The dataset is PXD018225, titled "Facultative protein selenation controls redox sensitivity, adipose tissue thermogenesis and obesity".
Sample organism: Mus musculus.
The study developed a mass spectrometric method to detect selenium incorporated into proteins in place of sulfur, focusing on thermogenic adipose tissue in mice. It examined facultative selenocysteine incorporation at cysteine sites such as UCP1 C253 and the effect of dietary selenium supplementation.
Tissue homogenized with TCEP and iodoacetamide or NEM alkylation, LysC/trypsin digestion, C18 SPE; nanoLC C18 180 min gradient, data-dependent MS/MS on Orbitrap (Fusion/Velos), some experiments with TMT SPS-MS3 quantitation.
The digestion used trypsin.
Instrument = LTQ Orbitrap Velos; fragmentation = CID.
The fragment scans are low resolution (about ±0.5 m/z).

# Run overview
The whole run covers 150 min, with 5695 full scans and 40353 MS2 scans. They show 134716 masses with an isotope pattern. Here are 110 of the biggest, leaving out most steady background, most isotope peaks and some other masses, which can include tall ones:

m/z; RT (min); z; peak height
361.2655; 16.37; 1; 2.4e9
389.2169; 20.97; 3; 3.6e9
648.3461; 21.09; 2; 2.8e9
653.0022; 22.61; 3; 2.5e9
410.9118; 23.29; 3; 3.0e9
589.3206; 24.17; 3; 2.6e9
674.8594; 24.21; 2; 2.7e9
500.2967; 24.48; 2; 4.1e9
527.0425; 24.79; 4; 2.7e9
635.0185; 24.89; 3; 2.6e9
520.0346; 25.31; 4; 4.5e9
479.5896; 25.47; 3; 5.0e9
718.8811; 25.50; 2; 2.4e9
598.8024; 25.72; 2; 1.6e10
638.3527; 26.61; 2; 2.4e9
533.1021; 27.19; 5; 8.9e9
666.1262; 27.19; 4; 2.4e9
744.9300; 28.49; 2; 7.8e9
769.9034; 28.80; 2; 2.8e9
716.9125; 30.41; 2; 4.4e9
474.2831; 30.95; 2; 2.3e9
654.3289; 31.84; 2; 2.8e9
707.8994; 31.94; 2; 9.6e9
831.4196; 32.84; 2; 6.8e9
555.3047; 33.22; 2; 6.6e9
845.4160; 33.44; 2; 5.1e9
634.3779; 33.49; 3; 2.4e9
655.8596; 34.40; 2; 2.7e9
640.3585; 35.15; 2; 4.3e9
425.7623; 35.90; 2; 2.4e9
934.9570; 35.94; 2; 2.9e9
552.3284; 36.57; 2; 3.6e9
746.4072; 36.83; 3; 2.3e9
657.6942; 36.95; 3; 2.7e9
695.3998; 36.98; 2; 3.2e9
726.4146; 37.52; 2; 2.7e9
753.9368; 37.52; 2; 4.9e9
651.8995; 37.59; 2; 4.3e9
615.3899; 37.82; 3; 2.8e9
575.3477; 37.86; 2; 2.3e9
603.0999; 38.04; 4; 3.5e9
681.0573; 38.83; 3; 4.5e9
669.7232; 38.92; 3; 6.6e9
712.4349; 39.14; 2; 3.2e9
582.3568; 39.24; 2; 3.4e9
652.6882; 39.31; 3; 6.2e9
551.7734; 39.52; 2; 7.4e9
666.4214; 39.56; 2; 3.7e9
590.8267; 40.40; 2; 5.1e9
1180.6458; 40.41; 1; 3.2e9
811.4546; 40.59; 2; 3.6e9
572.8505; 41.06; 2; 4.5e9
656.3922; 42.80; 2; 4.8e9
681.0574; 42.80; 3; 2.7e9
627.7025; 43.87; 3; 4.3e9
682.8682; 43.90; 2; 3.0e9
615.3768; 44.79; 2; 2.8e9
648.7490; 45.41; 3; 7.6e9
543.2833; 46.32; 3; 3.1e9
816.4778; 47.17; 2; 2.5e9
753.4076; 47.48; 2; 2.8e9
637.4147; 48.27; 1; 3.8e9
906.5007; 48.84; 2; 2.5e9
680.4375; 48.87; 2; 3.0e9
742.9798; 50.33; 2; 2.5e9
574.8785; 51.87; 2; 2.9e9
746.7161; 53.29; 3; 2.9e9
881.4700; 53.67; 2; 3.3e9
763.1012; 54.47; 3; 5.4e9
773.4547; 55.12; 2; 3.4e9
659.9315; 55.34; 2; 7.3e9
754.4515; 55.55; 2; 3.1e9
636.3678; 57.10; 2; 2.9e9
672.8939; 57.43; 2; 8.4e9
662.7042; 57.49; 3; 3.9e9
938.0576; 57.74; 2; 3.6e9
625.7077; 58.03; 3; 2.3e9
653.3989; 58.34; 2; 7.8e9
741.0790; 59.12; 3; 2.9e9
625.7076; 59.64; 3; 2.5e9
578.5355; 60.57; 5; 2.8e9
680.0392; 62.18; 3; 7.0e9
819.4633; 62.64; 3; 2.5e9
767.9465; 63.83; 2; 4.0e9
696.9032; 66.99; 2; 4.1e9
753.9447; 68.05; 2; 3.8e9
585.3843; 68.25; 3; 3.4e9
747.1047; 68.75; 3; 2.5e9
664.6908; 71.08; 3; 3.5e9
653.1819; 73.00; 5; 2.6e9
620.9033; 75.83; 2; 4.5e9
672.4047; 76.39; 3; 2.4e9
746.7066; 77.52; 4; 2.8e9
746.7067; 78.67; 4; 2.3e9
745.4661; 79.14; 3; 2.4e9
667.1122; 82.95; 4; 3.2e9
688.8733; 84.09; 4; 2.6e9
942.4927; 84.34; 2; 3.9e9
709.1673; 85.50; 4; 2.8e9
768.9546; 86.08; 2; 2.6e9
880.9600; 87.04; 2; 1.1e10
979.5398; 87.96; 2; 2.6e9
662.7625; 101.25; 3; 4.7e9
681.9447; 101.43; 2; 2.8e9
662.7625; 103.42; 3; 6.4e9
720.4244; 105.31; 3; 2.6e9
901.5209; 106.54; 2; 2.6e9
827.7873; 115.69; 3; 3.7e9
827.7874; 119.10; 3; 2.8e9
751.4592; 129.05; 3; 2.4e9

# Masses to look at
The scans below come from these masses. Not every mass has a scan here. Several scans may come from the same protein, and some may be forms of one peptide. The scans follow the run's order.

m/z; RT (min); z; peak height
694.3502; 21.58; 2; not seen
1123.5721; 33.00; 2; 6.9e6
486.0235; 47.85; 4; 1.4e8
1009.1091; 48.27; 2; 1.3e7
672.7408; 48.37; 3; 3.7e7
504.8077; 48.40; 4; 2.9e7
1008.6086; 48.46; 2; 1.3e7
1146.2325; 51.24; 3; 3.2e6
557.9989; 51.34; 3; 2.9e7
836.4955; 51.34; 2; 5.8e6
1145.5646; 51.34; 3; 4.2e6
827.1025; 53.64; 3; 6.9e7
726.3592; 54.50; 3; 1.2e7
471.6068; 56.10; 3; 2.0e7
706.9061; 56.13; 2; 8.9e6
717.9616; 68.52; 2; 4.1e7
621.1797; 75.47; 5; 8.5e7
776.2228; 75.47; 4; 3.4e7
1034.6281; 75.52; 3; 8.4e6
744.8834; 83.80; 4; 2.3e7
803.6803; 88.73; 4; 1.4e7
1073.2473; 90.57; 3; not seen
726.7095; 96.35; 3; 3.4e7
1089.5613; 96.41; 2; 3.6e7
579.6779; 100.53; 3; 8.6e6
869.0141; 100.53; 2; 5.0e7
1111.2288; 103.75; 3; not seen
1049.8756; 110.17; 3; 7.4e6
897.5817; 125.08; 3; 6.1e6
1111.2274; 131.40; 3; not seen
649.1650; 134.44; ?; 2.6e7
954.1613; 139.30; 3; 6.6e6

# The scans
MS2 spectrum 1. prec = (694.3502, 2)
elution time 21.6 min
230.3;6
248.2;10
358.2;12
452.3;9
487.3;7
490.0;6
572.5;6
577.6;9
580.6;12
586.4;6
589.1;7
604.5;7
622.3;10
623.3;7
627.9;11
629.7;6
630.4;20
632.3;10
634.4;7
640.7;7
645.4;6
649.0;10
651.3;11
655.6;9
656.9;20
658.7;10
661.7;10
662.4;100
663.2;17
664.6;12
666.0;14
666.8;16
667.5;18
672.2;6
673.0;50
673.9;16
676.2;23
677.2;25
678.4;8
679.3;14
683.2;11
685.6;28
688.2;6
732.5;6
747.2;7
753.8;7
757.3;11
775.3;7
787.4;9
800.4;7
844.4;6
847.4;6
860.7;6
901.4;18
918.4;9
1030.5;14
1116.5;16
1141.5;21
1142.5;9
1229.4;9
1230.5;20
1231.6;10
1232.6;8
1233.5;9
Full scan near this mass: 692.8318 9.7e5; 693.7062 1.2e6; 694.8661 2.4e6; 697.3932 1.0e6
Possible identities:
* (+229.16)-QEGSGSLC(+125.05)PR - 90%
Source protein: Junctional cadherin 5-associated protein (Jcad, Q5DTX6)
Peak labels: y7 at 844.4, y8 +G at 901.4, y9 +E at 1030.5, b1 +(+229.16)-Q at 358.2, b2 +E at 487.3, b5 +GSG at 688.2, b6 +S at 775.3, b8 +LC(+125.05) at 1116.5, a6 at 747.2, y6 or b6-H2O at 757.3, precursor-H2O++ at 685.6

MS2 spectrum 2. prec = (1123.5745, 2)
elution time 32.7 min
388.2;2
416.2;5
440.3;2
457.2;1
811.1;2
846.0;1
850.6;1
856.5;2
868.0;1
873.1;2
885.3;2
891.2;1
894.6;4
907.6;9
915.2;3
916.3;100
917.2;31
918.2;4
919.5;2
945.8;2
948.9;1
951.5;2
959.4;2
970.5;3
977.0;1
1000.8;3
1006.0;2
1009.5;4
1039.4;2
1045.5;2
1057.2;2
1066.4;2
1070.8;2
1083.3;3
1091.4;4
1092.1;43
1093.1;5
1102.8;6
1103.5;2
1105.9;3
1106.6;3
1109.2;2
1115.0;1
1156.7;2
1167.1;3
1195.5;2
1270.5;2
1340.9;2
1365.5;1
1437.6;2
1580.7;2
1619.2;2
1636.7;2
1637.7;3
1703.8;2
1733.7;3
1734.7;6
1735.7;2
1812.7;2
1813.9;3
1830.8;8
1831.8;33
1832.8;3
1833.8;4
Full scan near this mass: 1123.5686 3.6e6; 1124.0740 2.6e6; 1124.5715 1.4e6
Possible identities:
* (+229.16)-WPPGPTTSSTSSSLSSPGQR - 90%
Source protein: 1-phosphatidylinositol 4,5-bisphosphate phosphodiesterase beta-3 (Plcb3, P51432)
Peak labels: y4 at 457.2, y11 at 1106.6, y17 at 1636.7, y18 +P at 1733.7, y19 +P at 1830.8, y19++ at 916.3, b1 +(+229.16)-W at 416.2, y4-NH3 at 440.3, y19-NH3 at 1813.9, y17 isotope at 1637.7

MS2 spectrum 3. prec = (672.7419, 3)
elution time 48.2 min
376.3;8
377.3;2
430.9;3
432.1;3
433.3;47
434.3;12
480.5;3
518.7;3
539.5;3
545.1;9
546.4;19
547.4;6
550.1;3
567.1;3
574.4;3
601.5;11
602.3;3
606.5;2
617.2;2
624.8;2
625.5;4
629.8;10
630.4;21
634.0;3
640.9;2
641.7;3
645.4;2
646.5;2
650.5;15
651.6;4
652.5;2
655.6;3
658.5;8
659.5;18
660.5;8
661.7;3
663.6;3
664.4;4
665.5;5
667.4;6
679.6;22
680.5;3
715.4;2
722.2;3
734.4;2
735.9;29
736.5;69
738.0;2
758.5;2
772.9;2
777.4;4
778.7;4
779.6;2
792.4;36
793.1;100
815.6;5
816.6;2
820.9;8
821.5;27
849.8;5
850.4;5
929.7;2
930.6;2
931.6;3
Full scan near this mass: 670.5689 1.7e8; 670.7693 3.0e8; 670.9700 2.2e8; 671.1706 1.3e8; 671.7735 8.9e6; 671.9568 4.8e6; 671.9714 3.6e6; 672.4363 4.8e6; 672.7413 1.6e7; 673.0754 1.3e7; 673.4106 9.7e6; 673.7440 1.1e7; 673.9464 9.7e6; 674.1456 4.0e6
Possible identities:
* (+229.16)-NLHHEVELGVLLGK(+229.16) - 99%
Source protein: Oxaloacetate tautomerase FAHD1, mitochondrial (Fahd1, Q8R0F8)
Peak labels: y1 +K(+229.16) at 376.3, y2 +G at 433.3, y3 +L at 546.4, y4 +L at 659.5, y5 +V at 758.5, y6 +G at 815.6, b7++ at 545.1, b8++ +L at 601.5, b9++ +G at 629.8, b10++ +V at 679.6, b11++ +L at 735.9, b12++ +L at 792.4, y1 isotope at 377.3, y2 isotope at 434.3, y3 isotope at 547.4, y4 isotope at 660.5, y6 isotope at 816.6

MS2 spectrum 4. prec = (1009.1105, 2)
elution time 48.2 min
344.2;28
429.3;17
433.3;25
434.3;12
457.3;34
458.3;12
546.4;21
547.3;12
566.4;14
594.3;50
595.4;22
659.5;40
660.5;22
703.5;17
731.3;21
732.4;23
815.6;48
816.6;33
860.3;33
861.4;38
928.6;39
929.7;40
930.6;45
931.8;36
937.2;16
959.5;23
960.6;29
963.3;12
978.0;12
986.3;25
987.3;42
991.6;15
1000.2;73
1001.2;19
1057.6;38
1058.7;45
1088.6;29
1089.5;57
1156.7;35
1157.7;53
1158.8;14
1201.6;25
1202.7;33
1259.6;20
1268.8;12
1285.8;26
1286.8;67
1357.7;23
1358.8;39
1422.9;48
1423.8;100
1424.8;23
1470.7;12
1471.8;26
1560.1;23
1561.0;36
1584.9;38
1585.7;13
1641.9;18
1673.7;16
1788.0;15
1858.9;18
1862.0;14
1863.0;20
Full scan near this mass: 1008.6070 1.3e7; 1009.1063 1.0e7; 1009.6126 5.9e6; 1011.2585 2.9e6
Possible identities:
* (+229.16)-NLHHEVELGVLLGK(+229.16) with an M+1 precursor - 98%
Source protein: Oxaloacetate tautomerase FAHD1, mitochondrial (Fahd1, Q8R0F8)
Peak labels: y2 +GK(+229.16) at 433.3, y3 +L at 546.4, y4 +L at 659.5, y6 +GV at 815.6, y7 +L at 928.6, y8 +E at 1057.6, y9 +V at 1156.7, y10 +E at 1285.8, y11 +H at 1422.9, y12 +H at 1560.1, b1 +(+229.16)-N at 344.2, b2 +L at 457.3, b3 +H at 594.3, b4 +H at 731.3, b5 +E at 860.3, b6 +V at 959.5, b7 +E at 1088.6, b8 +L at 1201.6, b10 +GV at 1357.7, b11 +L at 1470.7, a2 at 429.3, a3 at 566.4, b2 isotope at 458.3, b3 isotope at 595.4, y4 isotope at 660.5

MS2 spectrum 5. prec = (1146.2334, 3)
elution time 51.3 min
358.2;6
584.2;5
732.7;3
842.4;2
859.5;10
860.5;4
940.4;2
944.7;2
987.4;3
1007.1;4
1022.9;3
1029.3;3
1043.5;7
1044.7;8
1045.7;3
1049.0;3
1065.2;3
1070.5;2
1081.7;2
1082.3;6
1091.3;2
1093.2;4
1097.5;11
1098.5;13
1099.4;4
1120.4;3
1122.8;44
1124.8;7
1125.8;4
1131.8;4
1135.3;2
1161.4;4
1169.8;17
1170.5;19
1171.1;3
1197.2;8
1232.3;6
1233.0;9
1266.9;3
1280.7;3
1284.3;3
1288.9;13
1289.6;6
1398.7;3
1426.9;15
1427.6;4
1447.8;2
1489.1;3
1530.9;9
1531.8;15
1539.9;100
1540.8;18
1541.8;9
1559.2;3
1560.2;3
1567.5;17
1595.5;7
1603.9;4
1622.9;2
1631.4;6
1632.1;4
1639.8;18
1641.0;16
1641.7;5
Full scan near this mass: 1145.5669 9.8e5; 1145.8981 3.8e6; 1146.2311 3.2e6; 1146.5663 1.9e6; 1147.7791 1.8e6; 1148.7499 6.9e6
Possible identities:
* (+229.16)-QPEGC(+125.05)VEPLRPQSGNTNTEALPSGWEQR with an M+2 precursor - 35%
* (+229.16)-QPEGC(+125.05)VEPLRPQSGN(+0.98)TNTEALPSGWEQR with an M+1 precursor - 30%
* (+229.16)-QPEGC(+125.05)VEPLRPQSGNTN(+0.98)TEALPSGWEQR with an M+1 precursor - 20%
* none of these - 15%
A deamidated peptide is hard to tell from a heavier isotope of the unmodified one.
Source protein: NEDD4-like E3 ubiquitin-protein ligase WWP1 (Wwp1, Q8BZZ3)
Peak labels (top candidate): y7 at 859.5, y9 +AL at 1043.5, y21++ at 1169.8, b1 +(+229.16)-Q at 358.2, b3 +PE at 584.2, b7 at 1097.5, b17++ at 1081.7, b20++ +TEA at 1232.3, b21++ +L at 1288.9, y7-NH3 at 842.4, b9-H2O at 1289.6, b18-H2O++ at 1122.8, y7 isotope at 860.5

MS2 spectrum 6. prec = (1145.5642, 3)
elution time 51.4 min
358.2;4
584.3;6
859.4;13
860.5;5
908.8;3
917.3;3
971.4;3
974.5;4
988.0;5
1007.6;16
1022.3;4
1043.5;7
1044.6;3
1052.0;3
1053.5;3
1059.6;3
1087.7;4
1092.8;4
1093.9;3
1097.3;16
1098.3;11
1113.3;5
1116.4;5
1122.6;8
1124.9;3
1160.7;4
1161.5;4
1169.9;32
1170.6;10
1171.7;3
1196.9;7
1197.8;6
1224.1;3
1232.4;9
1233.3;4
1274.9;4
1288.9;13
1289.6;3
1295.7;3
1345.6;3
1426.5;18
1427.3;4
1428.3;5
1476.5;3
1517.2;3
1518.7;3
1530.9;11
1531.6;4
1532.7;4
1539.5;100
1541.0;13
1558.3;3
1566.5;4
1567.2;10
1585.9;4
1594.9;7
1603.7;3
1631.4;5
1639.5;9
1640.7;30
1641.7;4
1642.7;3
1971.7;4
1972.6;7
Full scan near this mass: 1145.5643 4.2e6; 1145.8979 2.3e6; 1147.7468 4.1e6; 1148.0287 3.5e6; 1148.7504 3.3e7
Possible identities:
* (+229.16)-QPEGC(+125.05)VEPLRPQSGNTNTEALPSGWEQR - 90%
Source protein: NEDD4-like E3 ubiquitin-protein ligase WWP1 (Wwp1, Q8BZZ3)
Peak labels: y7 at 859.4, y9 +AL at 1043.5, y21++ at 1169.9, y25++ at 1426.5, y27++ +PE at 1539.5, b1 +(+229.16)-Q at 358.2, b3 +PE at 584.3, b7 at 1097.3, b20++ at 1232.4, b21++ +L at 1288.9, b26++ at 1567.2, y21-H2O++ at 1160.7, b9-H2O at 1289.6, y7 isotope at 860.5, y9 isotope at 1044.6, b7 isotope at 1098.3

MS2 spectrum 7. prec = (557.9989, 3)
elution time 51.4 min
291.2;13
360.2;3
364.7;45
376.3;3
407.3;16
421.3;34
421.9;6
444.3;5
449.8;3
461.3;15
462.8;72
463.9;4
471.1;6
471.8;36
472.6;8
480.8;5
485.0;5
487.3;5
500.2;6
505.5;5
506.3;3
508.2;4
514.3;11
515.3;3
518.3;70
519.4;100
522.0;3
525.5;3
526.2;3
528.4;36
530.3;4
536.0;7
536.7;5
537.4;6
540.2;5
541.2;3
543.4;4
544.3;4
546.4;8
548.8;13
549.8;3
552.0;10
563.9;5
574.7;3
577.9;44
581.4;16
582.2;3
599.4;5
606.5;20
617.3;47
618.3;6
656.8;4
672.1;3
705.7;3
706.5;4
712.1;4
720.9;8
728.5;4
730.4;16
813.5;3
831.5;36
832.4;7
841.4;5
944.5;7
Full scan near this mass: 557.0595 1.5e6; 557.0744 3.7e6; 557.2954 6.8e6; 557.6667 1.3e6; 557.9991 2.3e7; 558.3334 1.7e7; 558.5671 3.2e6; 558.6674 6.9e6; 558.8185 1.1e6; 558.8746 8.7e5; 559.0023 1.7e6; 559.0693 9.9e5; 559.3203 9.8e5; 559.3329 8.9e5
Possible identities:
* (+229.16)-TLHFITLVGTQGR - 99%
Source protein: Discoidin domain-containing receptor 2 (Ddr2, Q62371)
Peak labels: y3 +QGR at 360.2, y4 +T at 461.3, y5 +G at 518.3, y6 +V at 617.3, y7 +L at 730.4, y8 +T at 831.5, y9 +I at 944.5, y10++ +F at 546.4, b2 +(+229.16)-TL at 444.3, b3 +H at 581.4, b3++ at 291.2, b4 +F at 728.5, b4++ at 364.7, b5++ +I at 421.3, b6++ +T at 471.8, b7++ +L at 528.4, b8++ +V at 577.9, b9++ +G at 606.5, b11++ +TQ at 720.9, y8-H2O++ at 407.3, b6-H2O++ at 462.8, b7-H2O++ at 519.4, precursor-H2O+++ at 552.0, b3 isotope at 582.2, y6 isotope at 618.3, y8 isotope at 832.4

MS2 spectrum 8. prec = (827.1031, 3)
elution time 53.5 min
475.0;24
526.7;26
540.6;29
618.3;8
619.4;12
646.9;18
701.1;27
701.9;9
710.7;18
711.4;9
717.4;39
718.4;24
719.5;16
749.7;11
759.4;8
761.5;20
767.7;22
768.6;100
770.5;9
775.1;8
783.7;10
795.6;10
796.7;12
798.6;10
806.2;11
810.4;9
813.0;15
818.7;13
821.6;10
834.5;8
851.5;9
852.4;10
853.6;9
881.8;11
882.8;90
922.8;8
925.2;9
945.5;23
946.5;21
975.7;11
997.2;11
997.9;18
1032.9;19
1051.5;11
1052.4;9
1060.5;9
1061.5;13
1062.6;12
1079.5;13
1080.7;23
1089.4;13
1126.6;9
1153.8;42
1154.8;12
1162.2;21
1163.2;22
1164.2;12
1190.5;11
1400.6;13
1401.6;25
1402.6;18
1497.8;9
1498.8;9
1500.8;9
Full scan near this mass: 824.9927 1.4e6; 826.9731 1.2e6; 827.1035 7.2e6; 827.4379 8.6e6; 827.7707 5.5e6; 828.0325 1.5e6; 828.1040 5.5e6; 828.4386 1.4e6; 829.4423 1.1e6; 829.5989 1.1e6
Possible identities:
* (+229.16)-RTPPLGPMPNEDIDVSNLER - 90%
Source protein: Large ribosomal subunit protein mL38 (Mrpl38, Q8K2M0)
Peak labels: y5 at 618.3, y6 +V at 717.4, y8 +ID at 945.5, y9 +D at 1060.5, y12 +PNE at 1400.6, y12++ at 701.1, y18++ at 997.2, b6 at 851.5, b7++ +P at 475.0, b8 +M at 1079.5, b8++ at 540.6, b11++ +PNE at 710.7, b8-H2O at 1061.5, b6-NH3 or y15-H2O++ at 834.5

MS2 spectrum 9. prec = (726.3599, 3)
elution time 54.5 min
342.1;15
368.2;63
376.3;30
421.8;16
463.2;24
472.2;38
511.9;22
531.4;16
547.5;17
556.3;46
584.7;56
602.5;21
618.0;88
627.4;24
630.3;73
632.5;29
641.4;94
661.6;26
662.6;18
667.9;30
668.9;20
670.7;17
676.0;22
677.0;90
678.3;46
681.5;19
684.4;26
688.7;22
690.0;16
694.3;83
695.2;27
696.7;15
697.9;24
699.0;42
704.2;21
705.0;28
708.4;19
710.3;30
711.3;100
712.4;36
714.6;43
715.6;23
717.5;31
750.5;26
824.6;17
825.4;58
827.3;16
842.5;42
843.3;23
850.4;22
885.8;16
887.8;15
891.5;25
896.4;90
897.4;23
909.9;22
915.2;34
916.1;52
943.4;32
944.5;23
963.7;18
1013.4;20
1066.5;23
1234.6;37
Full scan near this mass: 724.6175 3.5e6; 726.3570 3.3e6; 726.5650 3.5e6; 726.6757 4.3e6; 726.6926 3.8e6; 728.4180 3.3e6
Possible identities:
* (+229.16)-HQEAM(+15.99)TPAGLAFFQC(+125.05)R - 98%
Source protein: Large ribosomal subunit protein mL38 (Mrpl38, Q8K2M0)
Peak labels: y4 at 678.3, y5 +F at 825.4, y6 +A at 896.4, y8 +GL at 1066.5, y10 +PA at 1234.6, y10++ at 618.0, b5++ at 421.8, b6 +T at 943.4, b6++ at 472.2, b8++ +PA at 556.3, b9++ +G at 584.7, b10++ +L at 641.4, b11++ +A at 677.0, b12++ +F at 750.5, b14++ +FQ at 887.8, b10-H2O++ at 632.5, y6 isotope at 897.4, b6 isotope at 944.5

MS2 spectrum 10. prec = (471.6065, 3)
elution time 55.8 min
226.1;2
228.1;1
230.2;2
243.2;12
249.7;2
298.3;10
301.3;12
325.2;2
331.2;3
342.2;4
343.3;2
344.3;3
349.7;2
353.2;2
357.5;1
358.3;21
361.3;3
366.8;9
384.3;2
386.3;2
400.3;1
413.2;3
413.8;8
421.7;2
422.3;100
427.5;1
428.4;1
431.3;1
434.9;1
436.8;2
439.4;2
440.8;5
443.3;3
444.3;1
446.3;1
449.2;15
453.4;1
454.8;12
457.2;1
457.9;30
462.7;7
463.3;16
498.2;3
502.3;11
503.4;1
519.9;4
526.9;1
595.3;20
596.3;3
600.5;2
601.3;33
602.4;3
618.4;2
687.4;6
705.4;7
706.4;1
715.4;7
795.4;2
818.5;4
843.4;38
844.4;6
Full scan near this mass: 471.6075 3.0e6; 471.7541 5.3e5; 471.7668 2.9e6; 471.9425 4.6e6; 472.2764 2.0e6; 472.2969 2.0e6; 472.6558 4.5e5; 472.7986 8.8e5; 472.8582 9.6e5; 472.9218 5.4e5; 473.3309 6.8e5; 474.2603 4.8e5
Possible identities:
* (+229.16)-QLFSLPHWR - 99%
Source protein: Exostosin-like 3 (Extl3, Q9WVL6)
Peak labels: y2 +WR at 361.3, y3 +H at 498.2, y4 +P at 595.3, y4++ at 298.3, b1 +(+229.16)-Q at 358.3, b3 +LF at 618.4, b4 +S at 705.4, b5 +L at 818.5, b6++ +P at 457.9, b3-NH3 at 601.3, b4-H2O at 687.4, b6-H2O++ at 449.2, a2 at 443.3, y4 isotope at 596.3, b3-NH3 isotope at 602.4, b4 isotope at 706.4

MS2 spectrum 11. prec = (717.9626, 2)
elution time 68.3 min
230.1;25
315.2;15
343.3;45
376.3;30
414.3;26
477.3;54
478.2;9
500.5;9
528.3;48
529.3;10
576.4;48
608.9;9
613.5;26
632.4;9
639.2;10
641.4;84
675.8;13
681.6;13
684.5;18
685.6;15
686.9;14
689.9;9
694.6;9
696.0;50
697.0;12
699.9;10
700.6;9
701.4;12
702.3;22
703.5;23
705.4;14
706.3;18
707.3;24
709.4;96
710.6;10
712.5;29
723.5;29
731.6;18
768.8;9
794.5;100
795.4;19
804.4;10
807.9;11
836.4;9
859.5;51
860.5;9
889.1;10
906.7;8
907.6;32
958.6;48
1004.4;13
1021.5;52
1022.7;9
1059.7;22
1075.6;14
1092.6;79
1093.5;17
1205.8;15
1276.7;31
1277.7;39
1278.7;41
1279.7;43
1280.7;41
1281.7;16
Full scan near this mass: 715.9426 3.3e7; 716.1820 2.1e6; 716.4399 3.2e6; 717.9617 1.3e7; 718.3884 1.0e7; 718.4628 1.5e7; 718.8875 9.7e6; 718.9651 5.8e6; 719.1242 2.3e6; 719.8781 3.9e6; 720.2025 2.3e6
Possible identities:
* (+229.16)-IANLAFVTK(+229.16) - 99%
Source protein: Putative helicase MOV-10 (Mov10, P23249)
Peak labels: y1 +K(+229.16) at 376.3, y2 +T at 477.3, y3 +V at 576.4, y4 +F at 723.5, y5 +A at 794.5, y6 +L at 907.6, y7 +N at 1021.5, y8 +A at 1092.6, b1 +(+229.16)-I at 343.3, b2 +A at 414.3, b3 +N at 528.3, b4 +L at 641.4, b5 +A at 712.5, b6 +F at 859.5, b7 +V at 958.6, b8 +T at 1059.7, a1 at 315.2, a3 at 500.5, precursor-H2O++ at 709.4, y2 isotope at 478.2, b3 isotope at 529.3, y5 isotope at 795.4, b6 isotope at 860.5, y7 isotope at 1022.7, y8 isotope at 1093.5

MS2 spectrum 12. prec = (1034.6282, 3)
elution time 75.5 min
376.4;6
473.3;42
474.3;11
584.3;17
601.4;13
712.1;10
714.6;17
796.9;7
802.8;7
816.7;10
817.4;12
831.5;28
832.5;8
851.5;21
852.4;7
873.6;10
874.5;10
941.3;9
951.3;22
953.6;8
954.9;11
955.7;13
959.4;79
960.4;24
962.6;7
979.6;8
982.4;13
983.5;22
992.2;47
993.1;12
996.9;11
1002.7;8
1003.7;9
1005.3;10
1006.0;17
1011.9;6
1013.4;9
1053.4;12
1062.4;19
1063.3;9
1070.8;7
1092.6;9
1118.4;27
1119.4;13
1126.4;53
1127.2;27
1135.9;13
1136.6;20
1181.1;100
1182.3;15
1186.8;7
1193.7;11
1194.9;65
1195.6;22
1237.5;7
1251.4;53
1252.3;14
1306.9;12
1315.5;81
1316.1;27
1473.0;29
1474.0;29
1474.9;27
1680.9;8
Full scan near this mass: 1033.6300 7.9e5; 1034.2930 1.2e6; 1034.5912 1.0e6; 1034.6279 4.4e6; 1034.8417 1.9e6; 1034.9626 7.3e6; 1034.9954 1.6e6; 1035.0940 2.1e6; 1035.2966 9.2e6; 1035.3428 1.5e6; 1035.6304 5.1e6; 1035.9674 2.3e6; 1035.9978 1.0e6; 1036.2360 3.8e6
Possible identities:
* (+229.16)-K(+229.16)EDFSK(+229.16)PIIYTLQHIQPK(+229.16) - 99%
Source protein: Adhesion G protein-coupled receptor E1 (Adgre1, Q61549)
Peak labels: y1 +K(+229.16) at 376.4, y2 +P at 473.3, y3 +Q at 601.4, y4 +I at 714.6, y5 +H at 851.5, y6 +Q at 979.6, y7 +L at 1092.6, y15++ at 1136.6, b3 +(+229.16)-K(+229.16)ED at 831.5, b6++ +FSK(+229.16) at 712.1, b8++ +PI at 817.4, b9++ +I at 873.6, b10++ +Y at 954.9, b11++ +T at 1006.0, b12++ +L at 1062.4, b13++ +Q at 1126.4, b14++ +H at 1194.9, b14+++ at 796.9, b15++ +I at 1251.4, b16++ +Q at 1315.5, y3-NH3 at 584.3, y6-NH3 at 962.6, b11-H2O++ at 996.9, y8 or y16++ at 1193.7, y2 isotope at 474.3, b3 isotope at 832.5, y5 isotope at 852.4

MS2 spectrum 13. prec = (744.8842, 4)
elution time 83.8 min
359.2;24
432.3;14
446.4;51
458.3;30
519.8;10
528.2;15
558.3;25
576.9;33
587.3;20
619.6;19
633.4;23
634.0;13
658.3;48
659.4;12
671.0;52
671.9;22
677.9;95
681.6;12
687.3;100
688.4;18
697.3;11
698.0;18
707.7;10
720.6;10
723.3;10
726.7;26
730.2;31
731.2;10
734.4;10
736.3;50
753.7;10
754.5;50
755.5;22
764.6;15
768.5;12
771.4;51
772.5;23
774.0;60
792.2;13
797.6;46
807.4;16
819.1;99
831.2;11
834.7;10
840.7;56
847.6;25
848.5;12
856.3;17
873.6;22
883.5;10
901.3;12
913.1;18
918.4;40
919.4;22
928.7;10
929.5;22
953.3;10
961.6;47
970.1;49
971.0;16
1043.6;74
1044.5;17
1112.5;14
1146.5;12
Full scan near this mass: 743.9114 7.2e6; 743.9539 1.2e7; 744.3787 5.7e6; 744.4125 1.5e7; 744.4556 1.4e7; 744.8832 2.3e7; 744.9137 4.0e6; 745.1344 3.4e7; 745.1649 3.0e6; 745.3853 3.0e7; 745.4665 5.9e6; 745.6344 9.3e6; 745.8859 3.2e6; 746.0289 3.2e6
Possible identities:
* (+229.16)-QSLPVHFNIQQDC(+125.05)GHFLAEVPSR - 99%
Source protein: Inactive tyrosine-protein kinase PEAK1 (Peak1, Q69Z38)
Peak labels: y3 +PSR at 359.2, y4 +V at 458.3, y5 +E at 587.3, y6 +A at 658.3, y7 +L at 771.4, y8 +F at 918.4, y10 +GH at 1112.5, y11++ +C(+125.05) at 671.0, y14++ +QQD at 856.3, y15++ +I at 913.1, y16++ +N at 970.1, y17++ +F at 1043.6, b3 +(+229.16)-QSL at 558.3, b5 +PV at 754.5, b6++ +H at 446.4, b7++ +F at 519.8, b8++ +N at 576.9, b9++ +I at 633.4, b12++ +QQD at 819.1, b14++ +C(+125.05)G at 961.6, b15+++ +H at 687.3, b17+++ +FL at 774.0, b18+++ +A at 797.6, b19+++ +E at 840.7, y6 isotope at 659.4, b5 isotope at 755.5, y7 isotope at 772.5, y8 isotope at 919.4

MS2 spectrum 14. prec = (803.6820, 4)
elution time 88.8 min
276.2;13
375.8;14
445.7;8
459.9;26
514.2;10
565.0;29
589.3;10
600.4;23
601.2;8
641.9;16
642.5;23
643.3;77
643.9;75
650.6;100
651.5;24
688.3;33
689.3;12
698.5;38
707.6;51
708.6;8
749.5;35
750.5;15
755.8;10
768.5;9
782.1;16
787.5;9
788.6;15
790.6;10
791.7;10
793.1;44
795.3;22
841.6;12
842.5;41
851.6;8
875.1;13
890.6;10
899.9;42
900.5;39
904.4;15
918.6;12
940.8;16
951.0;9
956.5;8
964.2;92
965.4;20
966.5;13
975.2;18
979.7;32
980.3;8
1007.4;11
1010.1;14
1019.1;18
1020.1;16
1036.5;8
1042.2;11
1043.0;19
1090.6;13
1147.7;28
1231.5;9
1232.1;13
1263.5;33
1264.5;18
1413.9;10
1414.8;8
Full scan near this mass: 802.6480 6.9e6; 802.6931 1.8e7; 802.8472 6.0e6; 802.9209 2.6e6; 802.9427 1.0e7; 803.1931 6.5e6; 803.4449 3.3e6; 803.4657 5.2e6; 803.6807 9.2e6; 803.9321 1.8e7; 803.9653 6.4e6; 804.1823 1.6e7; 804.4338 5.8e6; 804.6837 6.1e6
Possible identities:
* (+229.16)-YK(+229.16)PAPLATLPSTLDPAEYDVSPETR, carrying a sodium ion in place of a proton (+21.982 Da) at an undetermined site - 90%
Source protein: NADH dehydrogenase [ubiquinone] 1 beta subcomplex subunit 4 (Ndufb4, Q9CQC7)
Peak labels: y2 +TR at 276.2, y5 +SPE at 589.3, y6 +V at 688.3, y11++ at 643.3, y15++ at 851.6, y16++ +P at 899.9, y17++ +L at 956.5, y18++ +T at 1007.4, y19++ +A at 1043.0, y21++ +PL at 1147.7, y23++ +PA at 1232.1, y24+++ +K(+229.16) at 940.8, b2++ +(+229.16)-YK(+229.16) at 375.8, b4 +PA at 918.6, b4++ at 459.9, b6++ +PL at 565.0, b7++ +A at 600.4, b9 +TL at 1413.9, b9++ at 707.6, b14++ at 964.2, y6 isotope at 689.3, b9 isotope at 1414.8

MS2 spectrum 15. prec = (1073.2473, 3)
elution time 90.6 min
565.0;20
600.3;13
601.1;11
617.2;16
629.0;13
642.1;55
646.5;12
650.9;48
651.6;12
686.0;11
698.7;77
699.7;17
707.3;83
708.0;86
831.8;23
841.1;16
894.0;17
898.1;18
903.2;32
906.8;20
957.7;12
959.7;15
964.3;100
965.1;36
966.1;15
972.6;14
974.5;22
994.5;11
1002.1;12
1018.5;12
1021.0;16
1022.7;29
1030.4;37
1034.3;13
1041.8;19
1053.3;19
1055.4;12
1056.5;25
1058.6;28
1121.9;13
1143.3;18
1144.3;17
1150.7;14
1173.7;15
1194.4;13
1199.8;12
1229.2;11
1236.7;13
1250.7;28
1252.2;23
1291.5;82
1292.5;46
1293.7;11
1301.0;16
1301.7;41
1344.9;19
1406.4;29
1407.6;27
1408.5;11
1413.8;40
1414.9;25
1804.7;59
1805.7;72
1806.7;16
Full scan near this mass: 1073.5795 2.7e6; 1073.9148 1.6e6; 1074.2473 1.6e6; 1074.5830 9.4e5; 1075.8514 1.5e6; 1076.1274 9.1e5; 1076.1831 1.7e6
Relative to scan 14, this peptide measures about 6.02 Da heavier. Shared peaks include scan 14's b6++, b9, b9++ and b14++. Moved by the same mass, divided by the ion's charge: scan 14's y11++ to 646.5, y16++ to 903.2, y17++ to 959.7, y21++ to 1150.7.
Possible identities:
* (+229.16)-YK(+229.16)PAPLATLPSTLDPAEYDVSPET(+27.99)R - 55%
* (+229.16)-YK(+229.16)PAPLATLPSTLDPAEYDVS(+27.99)PETR - 30%
* none of these - 15%
The doubt is over which residue is modified.
Source protein: NADH dehydrogenase [ubiquinone] 1 beta subcomplex subunit 4 (Ndufb4, Q9CQC7)
Peak labels (top candidate): y5 at 617.2, y8 +YDV at 994.5, y11 +PAE at 1291.5, y11++ at 646.5, y12 +D at 1406.4, y16 at 1804.7, y16++ at 903.2, y17++ +L at 959.7, y21++ at 1150.7, b6++ at 565.0, b7 +A at 1199.8, b8++ +T at 650.9, b9 +L at 1413.8, b9++ at 707.3, b13++ at 906.8, b14++ +D at 964.3, b20++ at 1301.7, b21++ +S at 1344.9, y16-H2O++ at 894.0, b12-H2O++ at 841.1, y10 or b18++ at 1194.4, y11 isotope at 1292.5, b9 isotope at 1414.9, y16 isotope at 1805.7

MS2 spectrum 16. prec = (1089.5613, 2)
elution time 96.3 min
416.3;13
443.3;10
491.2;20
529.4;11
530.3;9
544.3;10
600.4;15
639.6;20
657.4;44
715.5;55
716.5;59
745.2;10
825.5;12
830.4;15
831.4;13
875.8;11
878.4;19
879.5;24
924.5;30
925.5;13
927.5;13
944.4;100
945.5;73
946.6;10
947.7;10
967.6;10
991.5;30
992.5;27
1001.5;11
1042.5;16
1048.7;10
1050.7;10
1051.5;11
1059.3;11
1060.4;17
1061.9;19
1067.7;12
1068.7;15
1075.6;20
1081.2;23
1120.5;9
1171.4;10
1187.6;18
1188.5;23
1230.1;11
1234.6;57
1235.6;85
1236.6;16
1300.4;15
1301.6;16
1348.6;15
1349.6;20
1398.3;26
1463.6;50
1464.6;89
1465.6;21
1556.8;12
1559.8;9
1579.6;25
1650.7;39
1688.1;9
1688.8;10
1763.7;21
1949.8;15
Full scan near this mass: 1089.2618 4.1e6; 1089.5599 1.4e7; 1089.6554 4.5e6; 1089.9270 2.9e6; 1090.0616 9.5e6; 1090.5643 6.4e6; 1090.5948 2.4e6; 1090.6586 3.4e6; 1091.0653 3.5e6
Possible identities:
* (+229.16)-WLADYLQDNPIETSGAR - 99%
Source protein: Slit homolog 3 protein (Slit3, Q9WVB4)
Peak labels: y5 at 491.2, y8 +PIE at 830.4, y9 +N at 944.4, y11 +QD at 1187.6, y13 +YL at 1463.6, y15++ +AD at 825.5, b1 +(+229.16)-W at 416.3, b2 +L at 529.4, b3 +A at 600.4, b4 +D at 715.5, b5 +Y at 878.4, b6 +L at 991.5, b8 +QD at 1234.6, b9 +N at 1348.6, y10-NH3 at 1042.5, y9 isotope at 945.5

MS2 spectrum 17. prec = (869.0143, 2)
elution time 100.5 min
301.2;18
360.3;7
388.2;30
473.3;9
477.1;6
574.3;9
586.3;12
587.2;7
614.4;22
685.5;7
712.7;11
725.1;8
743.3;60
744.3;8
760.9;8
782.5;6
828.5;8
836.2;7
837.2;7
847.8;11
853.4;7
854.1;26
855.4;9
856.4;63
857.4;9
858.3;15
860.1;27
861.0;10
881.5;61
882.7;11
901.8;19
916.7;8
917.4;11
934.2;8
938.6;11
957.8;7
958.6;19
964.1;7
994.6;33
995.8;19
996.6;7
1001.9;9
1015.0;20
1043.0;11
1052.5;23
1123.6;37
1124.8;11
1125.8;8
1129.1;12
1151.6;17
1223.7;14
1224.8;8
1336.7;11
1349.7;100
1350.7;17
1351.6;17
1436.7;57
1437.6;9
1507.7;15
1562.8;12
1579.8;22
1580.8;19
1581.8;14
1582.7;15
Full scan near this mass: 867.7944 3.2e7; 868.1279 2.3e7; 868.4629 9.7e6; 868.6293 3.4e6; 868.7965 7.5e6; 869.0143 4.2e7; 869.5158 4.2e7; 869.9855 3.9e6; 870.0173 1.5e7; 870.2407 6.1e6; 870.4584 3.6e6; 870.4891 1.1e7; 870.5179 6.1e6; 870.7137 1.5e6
Possible identities:
* (+229.16)-ASPEELPVVGQLLR - 99%
Source protein: Testis-expressed protein 10 (Tex10, Q3URQ0)
Peak labels: y5 at 586.3, y6 +V at 685.5, y8 +PV at 881.5, y9 +L at 994.6, y10 +E at 1123.6, y12 +PE at 1349.7, y13 +S at 1436.7, b1 +(+229.16)-A at 301.2, b2 +S at 388.2, b4 +PE at 614.4, b5 +E at 743.3, b6 +L at 856.4, b8 +PV at 1052.5, b9 +V at 1151.6, b11 +GQ at 1336.7, b13 +LL at 1562.8, a2 at 360.3, a6 at 828.5, precursor-H2O++ at 860.1, b5 isotope at 744.3, b6 isotope at 857.4, y8 isotope at 882.7, y9 isotope at 995.8, y10 isotope at 1124.8, y12 isotope at 1350.7, y13 isotope at 1437.6

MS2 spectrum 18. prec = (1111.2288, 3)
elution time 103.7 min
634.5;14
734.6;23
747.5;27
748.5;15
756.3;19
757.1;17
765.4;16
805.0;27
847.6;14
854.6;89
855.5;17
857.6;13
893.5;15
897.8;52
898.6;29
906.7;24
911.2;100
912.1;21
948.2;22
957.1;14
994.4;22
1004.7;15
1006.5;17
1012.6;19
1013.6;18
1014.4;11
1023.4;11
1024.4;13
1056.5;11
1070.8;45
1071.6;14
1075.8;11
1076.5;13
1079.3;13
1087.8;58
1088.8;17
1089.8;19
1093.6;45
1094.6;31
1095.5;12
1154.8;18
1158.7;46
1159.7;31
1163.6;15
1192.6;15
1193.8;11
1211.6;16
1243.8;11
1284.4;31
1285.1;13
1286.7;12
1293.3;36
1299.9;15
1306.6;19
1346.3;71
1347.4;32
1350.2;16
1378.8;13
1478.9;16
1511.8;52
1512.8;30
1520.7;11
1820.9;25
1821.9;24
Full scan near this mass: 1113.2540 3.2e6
Possible identities:
* (+229.16)-QIFEPGLGMEHC(+125.05)DTLNVSLQMGSNK(+229.16) - 99%
Source protein: Calponin-1 (Cnn1, Q08091)
Peak labels: y4 at 634.5, y5 +M at 765.4, y6 +Q at 893.5, y7 +L at 1006.5, y8 +S at 1093.6, y9 +V at 1192.6, y10 +N at 1306.6, y12 +TL at 1520.7, y21++ at 1293.3, b4 at 747.5, b13++ at 906.7, b14++ +T at 957.1, b16++ +LN at 1070.8, b18++ +VS at 1163.6, b20++ +LQ at 1284.4, y8-NH3 at 1076.5, b18-H2O++ at 1154.8, b24++ or y24-H2O++ at 1478.9, b4 isotope at 748.5, y8 isotope at 1094.6

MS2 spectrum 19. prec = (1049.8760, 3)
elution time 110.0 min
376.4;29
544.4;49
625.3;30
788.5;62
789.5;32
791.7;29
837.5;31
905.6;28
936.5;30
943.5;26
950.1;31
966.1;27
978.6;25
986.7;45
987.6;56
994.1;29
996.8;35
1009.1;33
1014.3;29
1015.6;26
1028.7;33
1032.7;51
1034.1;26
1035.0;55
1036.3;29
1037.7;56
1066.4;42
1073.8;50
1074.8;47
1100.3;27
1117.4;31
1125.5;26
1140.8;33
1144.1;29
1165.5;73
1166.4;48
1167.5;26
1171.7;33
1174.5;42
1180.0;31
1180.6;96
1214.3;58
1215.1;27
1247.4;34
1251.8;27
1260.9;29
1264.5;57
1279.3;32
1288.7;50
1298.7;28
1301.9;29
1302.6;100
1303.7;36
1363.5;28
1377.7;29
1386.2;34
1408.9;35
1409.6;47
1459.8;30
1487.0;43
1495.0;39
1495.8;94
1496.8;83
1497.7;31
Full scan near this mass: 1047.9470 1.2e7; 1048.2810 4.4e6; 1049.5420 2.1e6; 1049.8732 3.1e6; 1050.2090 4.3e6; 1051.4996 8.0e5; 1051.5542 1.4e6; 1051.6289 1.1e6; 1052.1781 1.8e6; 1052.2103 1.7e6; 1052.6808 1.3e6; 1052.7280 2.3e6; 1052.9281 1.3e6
Possible identities:
* (+229.16)-TFLEFC(+125.05)K(+229.16)ENGGYTGC(+125.05)PFPAK(+229.16) with an M+1 precursor - 85%
* (+229.16)-TFLEFC(+125.05)K(+229.16)EN(+0.98)GGYTGC(+125.05)PFPAK(+229.16) - 15%
A deamidated peptide is hard to tell from a heavier isotope of the unmodified one.
Source protein: Putative helicase MOV-10 (Mov10, P23249)
Peak labels (top candidate): y1 +K(+229.16) at 376.4, y3 +PA at 544.4, y5 +PF at 788.5, y8 +TGC(+125.05) at 1174.5, y15++ at 1140.8, y16++ +F at 1214.3, y19++ +FLE at 1408.9, b8++ at 791.7, b11++ +NGG at 905.6, b13++ +YT at 1037.7, b14++ +G at 1066.4, b15++ +C(+125.05) at 1180.0, b17++ +PF at 1302.6, b19++ +PA at 1386.2, y5 isotope at 789.5

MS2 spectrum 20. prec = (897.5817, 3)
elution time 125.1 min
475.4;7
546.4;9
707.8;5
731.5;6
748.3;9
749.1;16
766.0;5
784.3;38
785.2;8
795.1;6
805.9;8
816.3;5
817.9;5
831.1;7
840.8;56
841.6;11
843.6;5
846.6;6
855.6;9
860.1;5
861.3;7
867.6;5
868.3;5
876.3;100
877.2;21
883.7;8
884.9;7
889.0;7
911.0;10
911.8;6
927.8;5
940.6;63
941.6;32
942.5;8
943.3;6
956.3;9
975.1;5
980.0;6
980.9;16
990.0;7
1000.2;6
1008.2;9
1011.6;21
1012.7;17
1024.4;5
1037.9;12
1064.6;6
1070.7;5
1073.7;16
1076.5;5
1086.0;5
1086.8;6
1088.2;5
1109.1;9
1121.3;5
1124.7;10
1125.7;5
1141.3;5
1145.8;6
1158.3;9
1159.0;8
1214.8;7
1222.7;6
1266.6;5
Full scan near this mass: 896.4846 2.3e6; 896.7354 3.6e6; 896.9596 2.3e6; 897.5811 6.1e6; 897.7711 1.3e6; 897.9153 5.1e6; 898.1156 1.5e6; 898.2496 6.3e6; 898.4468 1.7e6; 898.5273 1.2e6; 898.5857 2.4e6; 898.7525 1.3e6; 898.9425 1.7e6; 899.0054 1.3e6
Possible identities:
* (+229.16)-AK(+229.16)ELGLPVGTAAIAPIIAAVK(+229.16) - 99%
Source protein: Zinc phosphodiesterase ELAC protein 2 (Elac2, Q80Y81)
Peak labels: y2 +VK(+229.16) at 475.4, y3 +A at 546.4, y6 +IIA at 843.6, y7 +P at 940.6, y8 +A at 1011.6, y9 +I at 1124.7, b6 at 1070.7, b11++ at 748.3, b12++ +A at 784.3, b13++ +I at 840.8, b14++ +A at 876.3, b16++ +PI at 980.9, b17++ +I at 1037.9, b19++ +AA at 1109.1, b20++ +V at 1158.3, y19-H2O++ at 1008.2, y7 isotope at 941.6, y9 isotope at 1125.7

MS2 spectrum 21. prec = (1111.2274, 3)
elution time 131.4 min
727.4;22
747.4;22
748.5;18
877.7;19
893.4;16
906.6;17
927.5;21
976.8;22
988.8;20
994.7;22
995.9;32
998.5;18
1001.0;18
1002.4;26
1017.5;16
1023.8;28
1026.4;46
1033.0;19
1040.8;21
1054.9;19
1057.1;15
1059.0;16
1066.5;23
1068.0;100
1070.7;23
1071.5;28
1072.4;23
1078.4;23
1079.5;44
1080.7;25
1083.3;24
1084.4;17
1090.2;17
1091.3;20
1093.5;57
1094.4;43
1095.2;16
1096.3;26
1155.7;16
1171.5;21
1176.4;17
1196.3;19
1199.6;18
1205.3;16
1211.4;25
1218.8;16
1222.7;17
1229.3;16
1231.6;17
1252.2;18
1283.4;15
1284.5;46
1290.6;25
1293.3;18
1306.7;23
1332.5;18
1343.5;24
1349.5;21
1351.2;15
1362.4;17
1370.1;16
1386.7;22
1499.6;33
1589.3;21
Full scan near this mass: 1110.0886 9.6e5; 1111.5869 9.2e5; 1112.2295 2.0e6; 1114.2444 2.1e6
The same precursor as scan 18, but 28 min later. Recurring here: that scan's b4, b13++, b16++, b20++, y6, y8, y10 and y21++.
Possible identities:
* (+229.16)-QIFEPGLGMEHC(+125.05)DTLNVSLQMGSNK(+229.16) - 90%
Source protein: Calponin-1 (Cnn1, Q08091)
Peak labels: y6 at 893.4, y8 +SL at 1093.5, y10 +NV at 1306.7, y15++ at 1001.0, y21++ at 1293.3, b4 at 747.4, b8 at 1071.5, b13++ at 906.6, b16++ +TLN at 1070.7, b20++ at 1284.5, b8 isotope at 1072.4, y8 isotope at 1094.4

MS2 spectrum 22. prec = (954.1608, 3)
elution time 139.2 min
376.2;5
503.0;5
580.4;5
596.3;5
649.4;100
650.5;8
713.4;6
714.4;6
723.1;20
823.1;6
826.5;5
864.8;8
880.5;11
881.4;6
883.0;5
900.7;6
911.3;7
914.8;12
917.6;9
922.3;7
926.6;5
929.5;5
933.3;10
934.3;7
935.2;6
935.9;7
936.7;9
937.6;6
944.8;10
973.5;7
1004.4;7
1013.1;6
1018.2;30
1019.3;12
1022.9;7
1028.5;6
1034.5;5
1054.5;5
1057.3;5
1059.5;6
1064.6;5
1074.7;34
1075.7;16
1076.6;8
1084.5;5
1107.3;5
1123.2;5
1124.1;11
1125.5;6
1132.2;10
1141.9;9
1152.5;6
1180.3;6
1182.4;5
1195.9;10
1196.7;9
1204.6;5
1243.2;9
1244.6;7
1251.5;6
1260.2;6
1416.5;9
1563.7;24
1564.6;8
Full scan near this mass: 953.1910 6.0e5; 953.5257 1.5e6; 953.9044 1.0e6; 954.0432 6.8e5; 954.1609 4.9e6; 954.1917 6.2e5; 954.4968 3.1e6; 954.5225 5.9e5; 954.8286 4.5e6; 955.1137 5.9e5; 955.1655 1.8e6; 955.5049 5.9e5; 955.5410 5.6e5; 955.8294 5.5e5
Possible identities:
* C(+125.05)LQSGVLFQDEAFPPVSHSLGFK(+229.16) - 99%
Source protein: Calpain-1 catalytic subunit (Capn1, O35350)
Peak labels: y1 +K(+229.16) at 376.2, y3 +GF at 580.4, y6 +HSL at 917.6, y7 +S at 1004.4, y7++ at 503.0, y10++ +PPV at 649.4, y11++ +F at 723.1, y13++ +EA at 823.1, y14++ +D at 880.5, y15++ +Q at 944.8, y16++ +F at 1018.2, y17++ +L at 1074.7, y18++ +V at 1124.1, y19++ +G at 1152.5, y20++ +S at 1195.9, y21++ +Q at 1260.2, b6 at 713.4, b7 +L at 826.5, b8 +F at 973.5, b12 at 1416.5, b13 +F at 1563.7, b22++ at 1243.2, b5-H2O at 596.3, b20-H2O++ at 1132.2, b13 isotope at 1564.6

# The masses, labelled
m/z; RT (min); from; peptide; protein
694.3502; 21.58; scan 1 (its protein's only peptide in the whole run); (+229.16)-QEGSGSLC(+125.05)PR; Jcad (rests on one peptide)
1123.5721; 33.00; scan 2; (+229.16)-WPPGPTTSSTSSSLSSPGQR; Plcb3
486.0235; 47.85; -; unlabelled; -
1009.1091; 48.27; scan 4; (+229.16)-NLHHEVELGVLLGK(+229.16) with an M+1 precursor; Fahd1
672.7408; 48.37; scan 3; (+229.16)-NLHHEVELGVLLGK(+229.16); Fahd1
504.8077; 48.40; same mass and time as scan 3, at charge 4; (+229.16)-NLHHEVELGVLLGK(+229.16); Fahd1
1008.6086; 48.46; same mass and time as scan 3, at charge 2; (+229.16)-NLHHEVELGVLLGK(+229.16); Fahd1
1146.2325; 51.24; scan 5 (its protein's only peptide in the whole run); (+229.16)-QPEGC(+125.05)VEPLRPQSGNTNTEALPSGWEQR with an M+2 precursor (uncertain); Wwp1 (rests on one peptide)
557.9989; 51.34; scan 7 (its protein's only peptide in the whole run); (+229.16)-TLHFITLVGTQGR; Ddr2 (rests on one peptide)
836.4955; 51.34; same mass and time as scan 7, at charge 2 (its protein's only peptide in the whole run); (+229.16)-TLHFITLVGTQGR; Ddr2 (rests on one peptide)
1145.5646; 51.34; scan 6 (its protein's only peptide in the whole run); (+229.16)-QPEGC(+125.05)VEPLRPQSGNTNTEALPSGWEQR; Wwp1 (rests on one peptide)
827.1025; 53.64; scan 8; (+229.16)-RTPPLGPMPNEDIDVSNLER; Mrpl38
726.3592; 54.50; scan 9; (+229.16)-HQEAM(+15.99)TPAGLAFFQC(+125.05)R; Mrpl38
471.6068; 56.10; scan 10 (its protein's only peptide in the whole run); (+229.16)-QLFSLPHWR; Extl3 (rests on one peptide)
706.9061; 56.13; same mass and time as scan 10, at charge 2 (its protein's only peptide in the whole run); (+229.16)-QLFSLPHWR; Extl3 (rests on one peptide)
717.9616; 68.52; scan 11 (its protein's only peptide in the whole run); (+229.16)-IANLAFVTK(+229.16); Mov10 (rests on one peptide)
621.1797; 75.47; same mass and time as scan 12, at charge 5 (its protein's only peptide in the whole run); (+229.16)-K(+229.16)EDFSK(+229.16)PIIYTLQHIQPK(+229.16); Adgre1 (rests on one peptide)
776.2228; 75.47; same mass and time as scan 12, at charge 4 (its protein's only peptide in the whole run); (+229.16)-K(+229.16)EDFSK(+229.16)PIIYTLQHIQPK(+229.16); Adgre1 (rests on one peptide)
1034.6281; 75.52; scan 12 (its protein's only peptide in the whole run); (+229.16)-K(+229.16)EDFSK(+229.16)PIIYTLQHIQPK(+229.16); Adgre1 (rests on one peptide)
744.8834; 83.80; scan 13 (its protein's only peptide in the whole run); (+229.16)-QSLPVHFNIQQDC(+125.05)GHFLAEVPSR; Peak1 (rests on one peptide)
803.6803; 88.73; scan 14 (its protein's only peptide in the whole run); (+229.16)-YK(+229.16)PAPLATLPSTLDPAEYDVSPETR + a sodium ion in place of a proton (+21.982 Da) (site open); Ndufb4 (rests on one peptide)
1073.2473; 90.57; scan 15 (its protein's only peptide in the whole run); (+229.16)-YK(+229.16)PAPLATLPSTLDPAEYDVSPET(+27.99)R (site uncertain); Ndufb4 (rests on one peptide)
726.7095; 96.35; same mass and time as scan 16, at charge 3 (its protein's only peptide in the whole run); (+229.16)-WLADYLQDNPIETSGAR; Slit3 (rests on one peptide)
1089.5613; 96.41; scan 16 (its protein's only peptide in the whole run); (+229.16)-WLADYLQDNPIETSGAR; Slit3 (rests on one peptide)
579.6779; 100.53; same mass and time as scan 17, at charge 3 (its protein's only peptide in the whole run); (+229.16)-ASPEELPVVGQLLR; Tex10 (rests on one peptide)
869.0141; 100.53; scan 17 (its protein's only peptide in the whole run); (+229.16)-ASPEELPVVGQLLR; Tex10 (rests on one peptide)
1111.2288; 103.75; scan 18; (+229.16)-QIFEPGLGMEHC(+125.05)DTLNVSLQMGSNK(+229.16); Cnn1
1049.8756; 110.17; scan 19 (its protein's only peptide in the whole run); (+229.16)-TFLEFC(+125.05)K(+229.16)ENGGYTGC(+125.05)PFPAK(+229.16) with an M+1 precursor; Mov10 (rests on one peptide)
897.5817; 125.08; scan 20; (+229.16)-AK(+229.16)ELGLPVGTAAIAPIIAAVK(+229.16); Elac2
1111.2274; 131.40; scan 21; (+229.16)-QIFEPGLGMEHC(+125.05)DTLNVSLQMGSNK(+229.16); Cnn1
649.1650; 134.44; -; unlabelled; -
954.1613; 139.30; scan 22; C(+125.05)LQSGVLFQDEAFPPVSHSLGFK(+229.16); Capn1

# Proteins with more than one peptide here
- Scans 8 and 9: 2 peptides of Large ribosomal subunit protein mL38 (Mrpl38, Q8K2M0). These scans cover residues 28-47 and 307-322 of its 380 residues.
- Scans 11 and 19: 2 peptides of Putative helicase MOV-10 (Mov10, P23249). These scans cover residues 63-71 and 934-953 of its 1004 residues.